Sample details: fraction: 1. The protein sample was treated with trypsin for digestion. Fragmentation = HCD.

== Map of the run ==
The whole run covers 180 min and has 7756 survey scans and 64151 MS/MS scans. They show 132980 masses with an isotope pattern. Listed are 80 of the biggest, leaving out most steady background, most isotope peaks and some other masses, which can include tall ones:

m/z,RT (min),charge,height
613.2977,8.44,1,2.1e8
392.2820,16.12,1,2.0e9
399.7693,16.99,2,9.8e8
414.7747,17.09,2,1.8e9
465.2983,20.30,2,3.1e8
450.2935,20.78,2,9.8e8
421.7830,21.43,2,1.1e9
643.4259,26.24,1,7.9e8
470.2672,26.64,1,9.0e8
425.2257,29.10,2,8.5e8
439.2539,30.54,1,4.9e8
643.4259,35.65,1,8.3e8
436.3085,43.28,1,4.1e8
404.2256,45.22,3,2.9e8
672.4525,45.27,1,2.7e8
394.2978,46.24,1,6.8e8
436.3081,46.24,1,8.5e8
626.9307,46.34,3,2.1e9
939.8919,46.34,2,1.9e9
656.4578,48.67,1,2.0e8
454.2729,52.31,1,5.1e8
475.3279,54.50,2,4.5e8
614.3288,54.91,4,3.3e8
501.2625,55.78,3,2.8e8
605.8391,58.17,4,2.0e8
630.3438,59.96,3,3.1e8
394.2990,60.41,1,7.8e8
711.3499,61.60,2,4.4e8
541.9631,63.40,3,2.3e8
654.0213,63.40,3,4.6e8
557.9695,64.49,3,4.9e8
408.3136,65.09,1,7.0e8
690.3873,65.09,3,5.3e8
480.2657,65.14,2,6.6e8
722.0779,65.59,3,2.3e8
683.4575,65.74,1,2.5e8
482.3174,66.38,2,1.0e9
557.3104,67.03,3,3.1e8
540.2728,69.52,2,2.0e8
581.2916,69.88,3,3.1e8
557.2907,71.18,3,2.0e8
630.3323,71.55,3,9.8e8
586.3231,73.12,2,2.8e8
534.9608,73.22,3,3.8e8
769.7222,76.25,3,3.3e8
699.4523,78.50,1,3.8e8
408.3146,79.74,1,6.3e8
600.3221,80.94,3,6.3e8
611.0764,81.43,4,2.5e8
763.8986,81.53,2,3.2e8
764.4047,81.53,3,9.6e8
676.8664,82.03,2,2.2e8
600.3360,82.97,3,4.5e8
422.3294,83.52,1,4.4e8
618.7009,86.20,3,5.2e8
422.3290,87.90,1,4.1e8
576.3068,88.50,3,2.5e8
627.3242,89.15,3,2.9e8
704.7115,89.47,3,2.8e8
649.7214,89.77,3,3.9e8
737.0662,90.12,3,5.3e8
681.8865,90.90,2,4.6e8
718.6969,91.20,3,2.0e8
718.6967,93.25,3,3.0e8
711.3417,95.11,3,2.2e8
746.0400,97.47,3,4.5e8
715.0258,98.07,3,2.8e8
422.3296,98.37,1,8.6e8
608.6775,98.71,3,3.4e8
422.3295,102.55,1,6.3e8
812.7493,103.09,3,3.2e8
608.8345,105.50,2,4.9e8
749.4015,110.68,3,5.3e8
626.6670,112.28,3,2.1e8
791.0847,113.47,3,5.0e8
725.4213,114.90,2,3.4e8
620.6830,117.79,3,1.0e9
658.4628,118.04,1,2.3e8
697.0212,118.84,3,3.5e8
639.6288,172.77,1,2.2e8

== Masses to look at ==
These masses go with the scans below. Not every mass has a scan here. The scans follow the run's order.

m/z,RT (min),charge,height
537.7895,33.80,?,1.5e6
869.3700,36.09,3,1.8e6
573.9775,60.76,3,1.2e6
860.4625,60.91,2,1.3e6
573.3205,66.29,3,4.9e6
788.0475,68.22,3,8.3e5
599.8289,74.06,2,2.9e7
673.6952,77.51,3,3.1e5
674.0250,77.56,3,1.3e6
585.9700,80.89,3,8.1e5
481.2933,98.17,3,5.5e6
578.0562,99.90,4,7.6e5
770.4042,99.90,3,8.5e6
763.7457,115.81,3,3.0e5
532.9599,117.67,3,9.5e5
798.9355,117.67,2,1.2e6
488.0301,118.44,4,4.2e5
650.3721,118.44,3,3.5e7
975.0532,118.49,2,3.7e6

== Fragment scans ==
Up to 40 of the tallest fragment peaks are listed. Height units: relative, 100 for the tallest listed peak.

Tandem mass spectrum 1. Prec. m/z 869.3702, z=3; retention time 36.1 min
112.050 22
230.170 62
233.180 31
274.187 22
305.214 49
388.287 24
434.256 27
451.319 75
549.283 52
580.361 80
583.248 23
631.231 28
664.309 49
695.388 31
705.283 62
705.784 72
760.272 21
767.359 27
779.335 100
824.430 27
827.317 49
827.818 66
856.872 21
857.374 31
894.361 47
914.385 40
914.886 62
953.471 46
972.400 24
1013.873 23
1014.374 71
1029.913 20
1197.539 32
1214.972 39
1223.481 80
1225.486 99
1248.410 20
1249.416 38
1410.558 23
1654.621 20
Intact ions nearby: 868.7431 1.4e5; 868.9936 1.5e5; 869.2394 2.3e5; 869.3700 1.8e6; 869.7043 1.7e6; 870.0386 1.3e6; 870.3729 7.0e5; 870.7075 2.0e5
Best match: [TMTpro]-EDDDDRDEDEDEEDEK[TMTpro], almost certain, 99%
Assignments: intact tag (305.21), b1 (434.26), y1 (451.32), b2 (549.28), y2 (580.36), b7++ (583.25), b3 (664.31), y3 (695.39), b9++ (705.28), b9++ isotope (705.78), b4 (779.34), y4 (824.43), b11++ (827.32), b11++ isotope (827.82), y11++ (856.87), y11++ isotope (857.37), b5 (894.36), y12++ (914.39), y12++ isotope (914.89), y5 (953.47), b14++ (1013.87), y7 (1197.54)

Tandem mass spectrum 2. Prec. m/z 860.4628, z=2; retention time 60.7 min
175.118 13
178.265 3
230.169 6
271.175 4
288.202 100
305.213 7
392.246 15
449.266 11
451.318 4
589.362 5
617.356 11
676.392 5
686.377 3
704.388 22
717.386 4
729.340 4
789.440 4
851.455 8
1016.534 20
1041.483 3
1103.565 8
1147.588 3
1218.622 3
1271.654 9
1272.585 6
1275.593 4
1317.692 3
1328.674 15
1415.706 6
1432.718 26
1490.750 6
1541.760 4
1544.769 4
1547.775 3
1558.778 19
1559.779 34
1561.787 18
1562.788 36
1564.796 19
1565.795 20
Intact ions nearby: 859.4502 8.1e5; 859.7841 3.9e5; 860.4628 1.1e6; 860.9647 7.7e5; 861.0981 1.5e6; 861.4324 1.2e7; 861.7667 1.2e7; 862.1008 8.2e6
Best match: [TMTpro]-SGPASPTTGSAVDIR, almost certain, 99%
Assignments: y1 (175.12), y2-NH3 (271.18), y2 (288.20), intact tag (305.21), b1 (392.25), b2 (449.27), a4 (589.36), b4 (617.36), a5 (676.39), b5-H2O (686.38), b5 (704.39), y7 (717.39), prec-H2O++ (851.46), y10 (1016.53), y11 (1103.57), b10 (1147.59), b11 (1218.62), y13 (1271.65), b12 (1317.69), y14 (1328.67), b13 (1432.72)

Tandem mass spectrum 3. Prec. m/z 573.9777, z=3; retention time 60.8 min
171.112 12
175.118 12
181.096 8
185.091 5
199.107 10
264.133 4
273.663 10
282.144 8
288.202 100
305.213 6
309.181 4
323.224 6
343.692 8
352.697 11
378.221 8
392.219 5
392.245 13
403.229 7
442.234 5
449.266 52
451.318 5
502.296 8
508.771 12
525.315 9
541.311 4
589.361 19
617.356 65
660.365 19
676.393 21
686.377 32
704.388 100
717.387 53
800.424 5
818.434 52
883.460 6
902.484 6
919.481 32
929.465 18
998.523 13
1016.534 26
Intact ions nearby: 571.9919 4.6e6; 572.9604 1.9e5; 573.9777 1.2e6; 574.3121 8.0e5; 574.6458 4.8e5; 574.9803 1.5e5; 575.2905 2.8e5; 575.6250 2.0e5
The same neutral mass as scan 2, at another charge and at about the same time. The peaks in common include that scan's b1, b2, b4, b5, y1, y2, y7 and y10.
Best match: [TMTpro]-SGPASPTTGSAVDIR, almost certain, 99%
Assignments: internal-AV (171.11), y1 (175.12), internal-PT-H2O (181.10), internal-SP (185.09), internal-PT (199.11), y2 (288.20), intact tag (305.21), b1 (392.25), y3 (403.23), b2 (449.27), y4 (502.30), y10++ (508.77), a4 (589.36), b4 (617.36), y6 (660.37), a5 (676.39), b5-H2O (686.38), b5 (704.39), y7 (717.39), y8-H2O (800.42), y8 (818.43), b7 (902.48), y9 (919.48), y10-H2O (998.52), y10 (1016.53)

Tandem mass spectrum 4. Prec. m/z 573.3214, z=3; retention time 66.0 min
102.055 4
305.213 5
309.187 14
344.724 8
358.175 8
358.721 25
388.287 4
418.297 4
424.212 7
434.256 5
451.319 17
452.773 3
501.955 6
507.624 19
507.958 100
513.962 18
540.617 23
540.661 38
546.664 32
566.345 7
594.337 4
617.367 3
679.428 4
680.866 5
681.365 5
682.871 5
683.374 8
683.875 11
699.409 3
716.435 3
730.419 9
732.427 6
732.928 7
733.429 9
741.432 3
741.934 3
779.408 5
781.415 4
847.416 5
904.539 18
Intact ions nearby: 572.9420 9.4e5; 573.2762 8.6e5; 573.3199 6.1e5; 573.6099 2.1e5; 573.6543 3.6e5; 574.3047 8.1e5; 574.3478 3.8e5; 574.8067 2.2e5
Best match: [TMTpro]-SRS[Phospho]VPGALDK[TMTpro], about even, 60%; else [TMTpro]-S[Phospho]RSVPGALDK[TMTpro], less likely, 35%
Positional isomers that this scan does not fully resolve.
Assignments under the best match: intact tag (305.21), b3-H3PO4++ (309.19), b3++ (358.18), b4-H3PO4++ (358.72), y1 (451.32), y6++ (452.77), prec-H3PO4+++ (540.66), y2 (566.35), b3-H3PO4 (617.37), y3 (679.43), b4-H3PO4 (716.44), y6 (904.54)

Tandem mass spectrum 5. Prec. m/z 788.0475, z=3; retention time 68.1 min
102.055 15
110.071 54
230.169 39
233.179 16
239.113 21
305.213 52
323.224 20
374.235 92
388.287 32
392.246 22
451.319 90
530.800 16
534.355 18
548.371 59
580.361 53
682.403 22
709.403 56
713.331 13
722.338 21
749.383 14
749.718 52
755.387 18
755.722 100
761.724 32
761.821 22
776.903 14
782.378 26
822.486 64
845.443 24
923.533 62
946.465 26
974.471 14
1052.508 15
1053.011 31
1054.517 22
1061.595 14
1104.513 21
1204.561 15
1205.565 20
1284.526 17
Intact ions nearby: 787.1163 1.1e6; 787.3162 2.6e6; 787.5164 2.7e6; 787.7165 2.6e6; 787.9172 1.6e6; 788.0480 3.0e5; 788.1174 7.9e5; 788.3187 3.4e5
Best match: [TMTpro]-S[Phospho]PSESAEETHTLEEK[TMTpro], about even, 45%; else [TMTpro]-SPS[Phospho]ESAEETHTLEEK[TMTpro], less likely, 30%; else [TMTpro]-SPSES[Phospho]AEETHTLEEK[TMTpro], less likely, 20%
Positional isomers that this scan does not fully resolve.
Assignments under the best match: imm E (102.06), imm H (110.07), intact tag (305.21), y1 (451.32), y6++ (530.80), y2 (580.36), y3 (709.40), prec-H3PO4+++ (755.39), b11-H2O++ (761.82), prec-NH3+++ (782.38), y4 (822.49), y5 (923.53), b7-H3PO4 (974.47), b9-H3PO4 (1204.56), b9-H3PO4 isotope (1205.57), b9-H2O (1284.53)

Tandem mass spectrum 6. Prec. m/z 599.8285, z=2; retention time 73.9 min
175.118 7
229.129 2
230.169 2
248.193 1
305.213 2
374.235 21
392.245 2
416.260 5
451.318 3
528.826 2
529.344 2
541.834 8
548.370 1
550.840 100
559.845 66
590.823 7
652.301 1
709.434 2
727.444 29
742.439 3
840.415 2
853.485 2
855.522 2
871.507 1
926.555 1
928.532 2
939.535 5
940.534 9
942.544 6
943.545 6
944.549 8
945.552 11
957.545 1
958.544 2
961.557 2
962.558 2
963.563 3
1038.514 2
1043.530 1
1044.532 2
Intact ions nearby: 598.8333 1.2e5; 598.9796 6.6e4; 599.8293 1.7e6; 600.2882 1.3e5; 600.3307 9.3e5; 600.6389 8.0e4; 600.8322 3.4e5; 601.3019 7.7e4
Best match: [TMTpro]-S[Phospho]PTLGIAR, almost certain, 99%
Assignments: y1 (175.12), y2-NH3 (229.13), intact tag (305.21), y4 (416.26), y5 (529.34), prec-H3PO4++ (550.84), prec-H2O++ (590.82), b3-H2O (652.30), y7-H2O (709.43), y7 (727.44), b5-H3PO4 (742.44), b5 (840.42), b6-H3PO4 (855.52), b7-H3PO4 (926.56)

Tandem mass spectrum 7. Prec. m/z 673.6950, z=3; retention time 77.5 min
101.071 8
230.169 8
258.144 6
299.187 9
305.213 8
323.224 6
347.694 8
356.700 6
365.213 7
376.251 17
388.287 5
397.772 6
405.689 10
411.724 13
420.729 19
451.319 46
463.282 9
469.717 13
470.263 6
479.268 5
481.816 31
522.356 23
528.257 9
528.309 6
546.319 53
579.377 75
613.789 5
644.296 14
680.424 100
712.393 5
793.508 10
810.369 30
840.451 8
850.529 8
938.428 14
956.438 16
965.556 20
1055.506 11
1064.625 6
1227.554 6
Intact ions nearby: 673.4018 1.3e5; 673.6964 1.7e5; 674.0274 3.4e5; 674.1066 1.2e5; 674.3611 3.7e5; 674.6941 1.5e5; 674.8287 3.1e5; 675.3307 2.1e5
Best match: [TMTpro]-AST[Phospho]PSQVNGITGAK[TMTpro], almost certain, 98%
Assignments: imm Q (101.07), intact tag (305.21), b1 (376.25), y1 (451.32), b2 (463.28), y2 (522.36), b3-H3PO4 (546.32), y3 (579.38), b3 (644.30), y4 (680.42), y5 (793.51), b5-H2O (810.37), y6 (850.53), b6-H2O (938.43), b6 (956.44), b7 (1055.51)

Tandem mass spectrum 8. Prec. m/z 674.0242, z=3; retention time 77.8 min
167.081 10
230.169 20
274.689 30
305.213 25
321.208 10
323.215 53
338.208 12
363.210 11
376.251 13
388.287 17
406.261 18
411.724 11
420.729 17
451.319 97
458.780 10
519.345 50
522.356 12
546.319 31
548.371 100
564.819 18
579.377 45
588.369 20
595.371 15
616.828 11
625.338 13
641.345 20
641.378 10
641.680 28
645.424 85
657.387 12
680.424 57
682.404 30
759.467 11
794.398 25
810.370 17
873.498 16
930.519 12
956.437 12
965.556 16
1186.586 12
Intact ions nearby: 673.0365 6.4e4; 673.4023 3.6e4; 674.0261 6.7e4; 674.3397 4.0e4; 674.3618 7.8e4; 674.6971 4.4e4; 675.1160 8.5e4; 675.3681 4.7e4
Compared with scan 7, this peptide measures about 0.99 Da heavier. The peaks in common include scan 7's b1, b6, y1, y2, y3 and y4.
Best match: [TMTpro]-AS[Phospho]TPSQVN[Deamidated]GITGAK[TMTpro], highly likely, 85%
Assignments: intact tag (305.21), b1 (376.25), y1 (451.32), y2 (522.36), b3-H3PO4 (546.32), y3 (579.38), y4 (680.42), b5-H2O (810.37), b6 (956.44), y7 (965.56)

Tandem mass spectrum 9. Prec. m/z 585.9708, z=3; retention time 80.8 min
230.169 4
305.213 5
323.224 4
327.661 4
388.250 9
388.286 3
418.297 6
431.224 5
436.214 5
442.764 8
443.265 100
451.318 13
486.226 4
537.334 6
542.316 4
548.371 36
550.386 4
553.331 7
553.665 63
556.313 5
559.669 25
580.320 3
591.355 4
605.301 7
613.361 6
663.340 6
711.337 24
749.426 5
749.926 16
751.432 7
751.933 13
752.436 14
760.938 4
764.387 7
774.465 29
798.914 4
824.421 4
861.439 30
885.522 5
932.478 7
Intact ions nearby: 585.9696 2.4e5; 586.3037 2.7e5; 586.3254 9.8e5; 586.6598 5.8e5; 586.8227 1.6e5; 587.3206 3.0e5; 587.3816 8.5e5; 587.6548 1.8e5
Best match: [TMTpro]-T[Phospho]PAGLAPTNLSSSR, almost certain, 99%
Assignments: intact tag (305.21), y8++ (431.22), y4 (436.21), b1 (486.23), b4-H3PO4 (613.36), y6 (663.34), b4 (711.34), y7 (764.39), b5 (824.42), y8 (861.44), y9 (932.48)

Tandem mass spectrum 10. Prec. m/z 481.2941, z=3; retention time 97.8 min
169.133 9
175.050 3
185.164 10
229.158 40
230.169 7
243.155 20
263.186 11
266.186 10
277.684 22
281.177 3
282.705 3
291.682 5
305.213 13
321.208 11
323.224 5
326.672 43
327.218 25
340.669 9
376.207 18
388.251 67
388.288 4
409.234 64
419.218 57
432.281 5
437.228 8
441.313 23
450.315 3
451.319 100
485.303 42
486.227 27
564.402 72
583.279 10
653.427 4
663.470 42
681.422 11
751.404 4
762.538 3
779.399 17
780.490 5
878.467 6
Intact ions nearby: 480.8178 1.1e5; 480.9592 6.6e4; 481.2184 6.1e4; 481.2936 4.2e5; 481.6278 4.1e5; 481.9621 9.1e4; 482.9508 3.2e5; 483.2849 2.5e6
Best match: [TMTpro]-T[Phospho]PPVVIK[TMTpro], almost certain, 99%
Assignments: y2++ (282.71), intact tag (305.21), y1 (451.32), b2-H3PO4 (485.30), b1 (486.23), y2 (564.40), b2 (583.28), y3 (663.47), b4-H3PO4 (681.42), a4 (751.40), y4 (762.54), b4 (779.40), b5-H3PO4 (780.49), b5 (878.47)

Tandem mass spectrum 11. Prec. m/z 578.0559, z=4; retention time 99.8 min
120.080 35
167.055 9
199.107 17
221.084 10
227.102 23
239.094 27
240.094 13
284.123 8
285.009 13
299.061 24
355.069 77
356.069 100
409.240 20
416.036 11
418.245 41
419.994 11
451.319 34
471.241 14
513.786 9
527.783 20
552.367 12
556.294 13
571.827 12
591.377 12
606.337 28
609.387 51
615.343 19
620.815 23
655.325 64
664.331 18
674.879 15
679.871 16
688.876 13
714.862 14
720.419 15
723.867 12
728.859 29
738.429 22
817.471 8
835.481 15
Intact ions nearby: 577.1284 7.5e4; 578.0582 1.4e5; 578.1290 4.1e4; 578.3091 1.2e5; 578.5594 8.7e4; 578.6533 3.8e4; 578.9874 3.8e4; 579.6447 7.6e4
Best match: [TMTpro]-RAS[Phospho]LEIGESFPEGTK[TMTpro], highly likely, 85%
Assignments: imm F (120.08), internal-PE-CO (199.11), internal-PE (227.10), internal-PEG (284.12), y5-H2O++ (409.24), y5++ (418.25), y1 (451.32), b5++ (471.24), b6++ (527.78), y2 (552.37), b7++ (556.29), b8-H3PO4++ (571.83), y3-H2O (591.38), y3 (609.39), b9-H3PO4++ (615.34), b8++ (620.82), b9-H2O++ (655.33), b9++ (664.33), b10-H3PO4++ (688.88), y4-H2O (720.42), b10-H2O++ (728.86), y4 (738.43), y5-H2O (817.47), y5 (835.48)

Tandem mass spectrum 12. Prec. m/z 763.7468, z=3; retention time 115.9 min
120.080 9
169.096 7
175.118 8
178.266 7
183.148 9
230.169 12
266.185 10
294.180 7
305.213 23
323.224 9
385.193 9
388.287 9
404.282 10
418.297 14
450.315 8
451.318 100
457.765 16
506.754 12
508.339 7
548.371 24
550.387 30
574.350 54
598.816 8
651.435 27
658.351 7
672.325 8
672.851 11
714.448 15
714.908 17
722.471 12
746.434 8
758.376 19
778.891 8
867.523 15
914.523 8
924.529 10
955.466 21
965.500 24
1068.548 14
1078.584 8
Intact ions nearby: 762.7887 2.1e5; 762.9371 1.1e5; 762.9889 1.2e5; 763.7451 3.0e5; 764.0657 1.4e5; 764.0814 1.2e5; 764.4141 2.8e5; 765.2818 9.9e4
Best match: [TMTpro]-SS[Phospho]LPPVLGTESDATVK[TMTpro], more likely than not, 70%; else [TMTpro]-S[Phospho]SLPPVLGTESDATVK[TMTpro], less likely, 25%
Positional isomers that this scan does not fully resolve.
Assignments under the best match: internal-PPV (294.18), intact tag (305.21), y1 (451.32), y2 (550.39), b3-H3PO4 (574.35), y3 (651.44), b3 (672.33), y4 (722.47), b6-H3PO4 (867.52), y6 (924.53), b6 (965.50), b7 (1078.58)

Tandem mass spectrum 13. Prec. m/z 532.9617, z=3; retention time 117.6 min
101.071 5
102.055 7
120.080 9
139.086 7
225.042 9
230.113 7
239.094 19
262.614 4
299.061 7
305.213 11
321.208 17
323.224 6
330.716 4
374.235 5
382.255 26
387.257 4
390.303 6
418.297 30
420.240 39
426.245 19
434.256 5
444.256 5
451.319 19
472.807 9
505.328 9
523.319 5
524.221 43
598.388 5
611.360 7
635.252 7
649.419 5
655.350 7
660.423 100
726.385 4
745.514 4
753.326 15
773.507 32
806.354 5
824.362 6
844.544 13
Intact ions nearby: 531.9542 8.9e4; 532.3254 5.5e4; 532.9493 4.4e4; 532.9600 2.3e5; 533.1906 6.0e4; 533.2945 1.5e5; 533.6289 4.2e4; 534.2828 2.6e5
Best match: [TMTpro]-LLELATQPART[Phospho], almost certain, 99%
Assignments: imm Q (101.07), y1-H3PO4 (102.06), internal-TQ (230.11), y4++ (262.61), intact tag (305.21), a1 (390.30), b1 (418.30), y8-H3PO4++ (420.24), y4-H3PO4 (426.25), y4 (524.22), y5-NH3 (635.25), y6-H3PO4 (655.35), b3 (660.42), y7-H3PO4 (726.39), a4 (745.51), y6 (753.33), b4 (773.51), y7-H2O (806.35), y7 (824.36), b5 (844.54)

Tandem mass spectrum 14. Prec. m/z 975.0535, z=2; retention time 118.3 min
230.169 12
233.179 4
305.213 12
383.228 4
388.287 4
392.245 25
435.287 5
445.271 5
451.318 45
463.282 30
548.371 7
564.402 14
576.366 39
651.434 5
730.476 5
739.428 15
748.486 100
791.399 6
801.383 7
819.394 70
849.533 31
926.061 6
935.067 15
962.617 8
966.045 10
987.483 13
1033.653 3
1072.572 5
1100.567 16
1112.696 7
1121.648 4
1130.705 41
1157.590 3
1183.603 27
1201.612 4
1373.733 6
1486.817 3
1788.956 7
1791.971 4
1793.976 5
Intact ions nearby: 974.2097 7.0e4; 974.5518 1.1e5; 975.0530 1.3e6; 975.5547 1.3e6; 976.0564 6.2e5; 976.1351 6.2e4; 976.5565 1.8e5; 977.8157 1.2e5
Best match: [TMTpro]-SALY[Phospho]PALTPSIK[TMTpro], almost certain, 99%
Assignments: intact tag (305.21), internal-PALT (383.23), b1 (392.25), a2 (435.29), b2-H2O (445.27), y1 (451.32), b2 (463.28), a3 (548.37), y2 (564.40), b3 (576.37), y3 (651.43), y4-H2O (730.48), y4 (748.49), a4 (791.40), b4-H2O (801.38), b4 (819.39), y5 (849.53), prec-H3PO4++ (926.06), y6 (962.62), prec-H2O++ (966.05), b6 (987.48), y7 (1033.65), a7 (1072.57), b7 (1100.57), y8-H2O (1112.70), y8 (1130.71), b8-H2O (1183.60), b8 (1201.61), y9 (1373.73), y10 (1486.82)

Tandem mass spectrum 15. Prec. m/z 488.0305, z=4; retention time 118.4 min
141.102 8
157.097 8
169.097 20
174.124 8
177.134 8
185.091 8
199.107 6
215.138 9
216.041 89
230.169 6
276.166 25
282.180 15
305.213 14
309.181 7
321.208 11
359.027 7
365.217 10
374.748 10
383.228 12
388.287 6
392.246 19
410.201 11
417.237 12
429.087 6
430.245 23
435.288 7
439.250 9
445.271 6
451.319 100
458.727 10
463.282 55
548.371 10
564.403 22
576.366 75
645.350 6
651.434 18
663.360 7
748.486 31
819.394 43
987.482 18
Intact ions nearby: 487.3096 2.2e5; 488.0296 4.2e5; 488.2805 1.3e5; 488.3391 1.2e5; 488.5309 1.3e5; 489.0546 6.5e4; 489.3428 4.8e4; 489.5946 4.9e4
Same neutral mass as scan 14, at another charge and at about the same time. The peaks in common include scan 14's b2, b3, b4, b6, y1, y2, y3 and y4.
Best match: [TMTpro]-SALY[Phospho]PALTPSIK[TMTpro], almost certain, 99%
Assignments: internal-PA-CO (141.10), internal-PS-CO (157.10), internal-PA (169.10), internal-PS (185.09), internal-TP (199.11), internal-LT (215.14), imm Y(ph) (216.04), internal-PAL (282.18), intact tag (305.21), y4++ (374.75), internal-PALT (383.23), b1 (392.25), a2 (435.29), b2-H2O (445.27), y1 (451.32), b2 (463.28), a3 (548.37), y2 (564.40), b3 (576.37), y3 (651.43), y4 (748.49), b4 (819.39), b6 (987.48)

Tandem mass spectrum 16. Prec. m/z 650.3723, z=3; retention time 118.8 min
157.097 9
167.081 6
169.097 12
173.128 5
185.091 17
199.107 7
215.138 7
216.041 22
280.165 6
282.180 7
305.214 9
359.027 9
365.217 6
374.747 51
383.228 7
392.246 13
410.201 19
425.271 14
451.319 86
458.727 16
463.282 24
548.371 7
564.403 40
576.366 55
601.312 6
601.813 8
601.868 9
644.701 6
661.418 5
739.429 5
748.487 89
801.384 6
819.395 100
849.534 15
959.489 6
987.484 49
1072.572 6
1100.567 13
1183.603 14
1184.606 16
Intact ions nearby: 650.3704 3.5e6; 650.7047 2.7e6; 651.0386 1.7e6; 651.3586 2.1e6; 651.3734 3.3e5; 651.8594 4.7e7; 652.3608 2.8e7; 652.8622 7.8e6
The same neutral mass as scan 15, at another charge and at about the same time. The peaks in common include scan 15's b2, b3, b4, b6, y1, y2, y4 and y4++.
Best match: [TMTpro]-SALY[Phospho]PALTPSIK[TMTpro], almost certain, 99%
Assignments: internal-PS-CO (157.10), internal-PS-H2O (167.08), internal-PA (169.10), internal-PS (185.09), internal-TP (199.11), internal-LT (215.14), imm Y(ph) (216.04), internal-PAL (282.18), intact tag (305.21), y4++ (374.75), internal-PALT (383.23), b1 (392.25), y5++ (425.27), y1 (451.32), b2 (463.28), a3 (548.37), y2 (564.40), b3 (576.37), y4 (748.49), b4-H2O (801.38), b4 (819.40), y5 (849.53), a6 (959.49), b6 (987.48), a7 (1072.57), b7 (1100.57), b8-H2O (1183.60), b8-H2O isotope (1184.61)

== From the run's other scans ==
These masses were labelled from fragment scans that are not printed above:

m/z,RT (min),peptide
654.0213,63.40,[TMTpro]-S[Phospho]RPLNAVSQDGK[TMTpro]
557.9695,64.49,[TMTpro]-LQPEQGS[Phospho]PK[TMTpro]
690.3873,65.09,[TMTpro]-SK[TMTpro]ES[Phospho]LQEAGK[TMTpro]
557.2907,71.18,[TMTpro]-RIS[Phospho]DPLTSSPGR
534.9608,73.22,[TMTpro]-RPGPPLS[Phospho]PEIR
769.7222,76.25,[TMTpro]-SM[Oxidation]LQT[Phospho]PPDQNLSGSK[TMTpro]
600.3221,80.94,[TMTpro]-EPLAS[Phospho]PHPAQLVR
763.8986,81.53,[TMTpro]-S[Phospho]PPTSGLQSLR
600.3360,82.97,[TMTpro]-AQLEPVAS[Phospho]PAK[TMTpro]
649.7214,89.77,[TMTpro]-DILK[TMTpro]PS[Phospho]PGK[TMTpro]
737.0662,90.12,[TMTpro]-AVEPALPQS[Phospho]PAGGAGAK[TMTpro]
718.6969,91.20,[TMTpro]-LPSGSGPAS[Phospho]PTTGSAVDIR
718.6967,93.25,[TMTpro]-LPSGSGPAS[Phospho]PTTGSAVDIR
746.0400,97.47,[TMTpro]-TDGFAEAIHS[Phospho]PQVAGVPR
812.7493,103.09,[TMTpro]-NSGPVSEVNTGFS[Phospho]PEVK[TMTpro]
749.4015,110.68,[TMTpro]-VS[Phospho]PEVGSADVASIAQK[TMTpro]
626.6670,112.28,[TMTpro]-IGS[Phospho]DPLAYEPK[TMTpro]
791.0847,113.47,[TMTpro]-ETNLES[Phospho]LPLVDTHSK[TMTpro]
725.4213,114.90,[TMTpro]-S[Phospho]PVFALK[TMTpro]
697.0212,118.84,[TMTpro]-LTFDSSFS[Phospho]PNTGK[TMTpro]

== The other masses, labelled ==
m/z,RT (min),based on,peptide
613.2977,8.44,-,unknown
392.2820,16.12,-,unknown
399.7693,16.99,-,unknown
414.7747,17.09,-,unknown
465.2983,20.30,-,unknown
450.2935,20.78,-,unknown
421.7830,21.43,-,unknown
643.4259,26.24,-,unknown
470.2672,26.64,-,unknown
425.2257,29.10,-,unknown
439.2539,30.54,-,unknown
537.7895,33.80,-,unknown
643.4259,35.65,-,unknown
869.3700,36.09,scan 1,[TMTpro]-EDDDDRDEDEDEEDEK[TMTpro]
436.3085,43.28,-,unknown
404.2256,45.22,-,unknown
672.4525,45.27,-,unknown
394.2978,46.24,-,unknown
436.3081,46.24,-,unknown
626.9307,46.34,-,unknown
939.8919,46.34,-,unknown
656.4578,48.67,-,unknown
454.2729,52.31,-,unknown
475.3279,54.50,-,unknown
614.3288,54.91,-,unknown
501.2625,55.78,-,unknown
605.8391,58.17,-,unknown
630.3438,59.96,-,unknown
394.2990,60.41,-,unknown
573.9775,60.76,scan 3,[TMTpro]-SGPASPTTGSAVDIR
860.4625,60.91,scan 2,[TMTpro]-SGPASPTTGSAVDIR
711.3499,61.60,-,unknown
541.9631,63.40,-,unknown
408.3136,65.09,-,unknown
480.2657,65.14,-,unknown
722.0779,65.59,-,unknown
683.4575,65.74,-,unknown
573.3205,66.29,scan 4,[TMTpro]-SRS[Phospho]VPGALDK[TMTpro] (site uncertain)
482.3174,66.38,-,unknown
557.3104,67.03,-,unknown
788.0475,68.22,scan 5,[TMTpro]-S[Phospho]PSESAEETHTLEEK[TMTpro] (site uncertain)
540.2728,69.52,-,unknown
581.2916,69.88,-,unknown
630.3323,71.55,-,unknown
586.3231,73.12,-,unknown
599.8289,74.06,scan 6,[TMTpro]-S[Phospho]PTLGIAR
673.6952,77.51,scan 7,[TMTpro]-AST[Phospho]PSQVNGITGAK[TMTpro]
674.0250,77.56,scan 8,[TMTpro]-AS[Phospho]TPSQVN[Deamidated]GITGAK[TMTpro]
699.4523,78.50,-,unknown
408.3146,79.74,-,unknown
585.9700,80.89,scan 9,[TMTpro]-T[Phospho]PAGLAPTNLSSSR
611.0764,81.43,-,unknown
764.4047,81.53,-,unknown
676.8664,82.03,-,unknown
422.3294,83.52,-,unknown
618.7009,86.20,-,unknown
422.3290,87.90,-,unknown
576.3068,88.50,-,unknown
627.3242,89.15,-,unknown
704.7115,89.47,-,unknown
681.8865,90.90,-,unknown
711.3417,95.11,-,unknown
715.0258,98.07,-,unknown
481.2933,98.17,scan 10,[TMTpro]-T[Phospho]PPVVIK[TMTpro]
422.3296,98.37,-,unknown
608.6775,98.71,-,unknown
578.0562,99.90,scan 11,[TMTpro]-RAS[Phospho]LEIGESFPEGTK[TMTpro]
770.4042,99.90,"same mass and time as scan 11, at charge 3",[TMTpro]-RAS[Phospho]LEIGESFPEGTK[TMTpro]
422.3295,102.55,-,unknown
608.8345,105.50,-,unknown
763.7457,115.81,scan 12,[TMTpro]-SS[Phospho]LPPVLGTESDATVK[TMTpro] (site uncertain)
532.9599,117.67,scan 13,[TMTpro]-LLELATQPART[Phospho]
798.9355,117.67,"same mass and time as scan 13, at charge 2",[TMTpro]-LLELATQPART[Phospho]
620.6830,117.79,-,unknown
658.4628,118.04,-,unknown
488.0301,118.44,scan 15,[TMTpro]-SALY[Phospho]PALTPSIK[TMTpro]
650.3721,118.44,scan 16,[TMTpro]-SALY[Phospho]PALTPSIK[TMTpro]
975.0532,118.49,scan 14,[TMTpro]-SALY[Phospho]PALTPSIK[TMTpro]
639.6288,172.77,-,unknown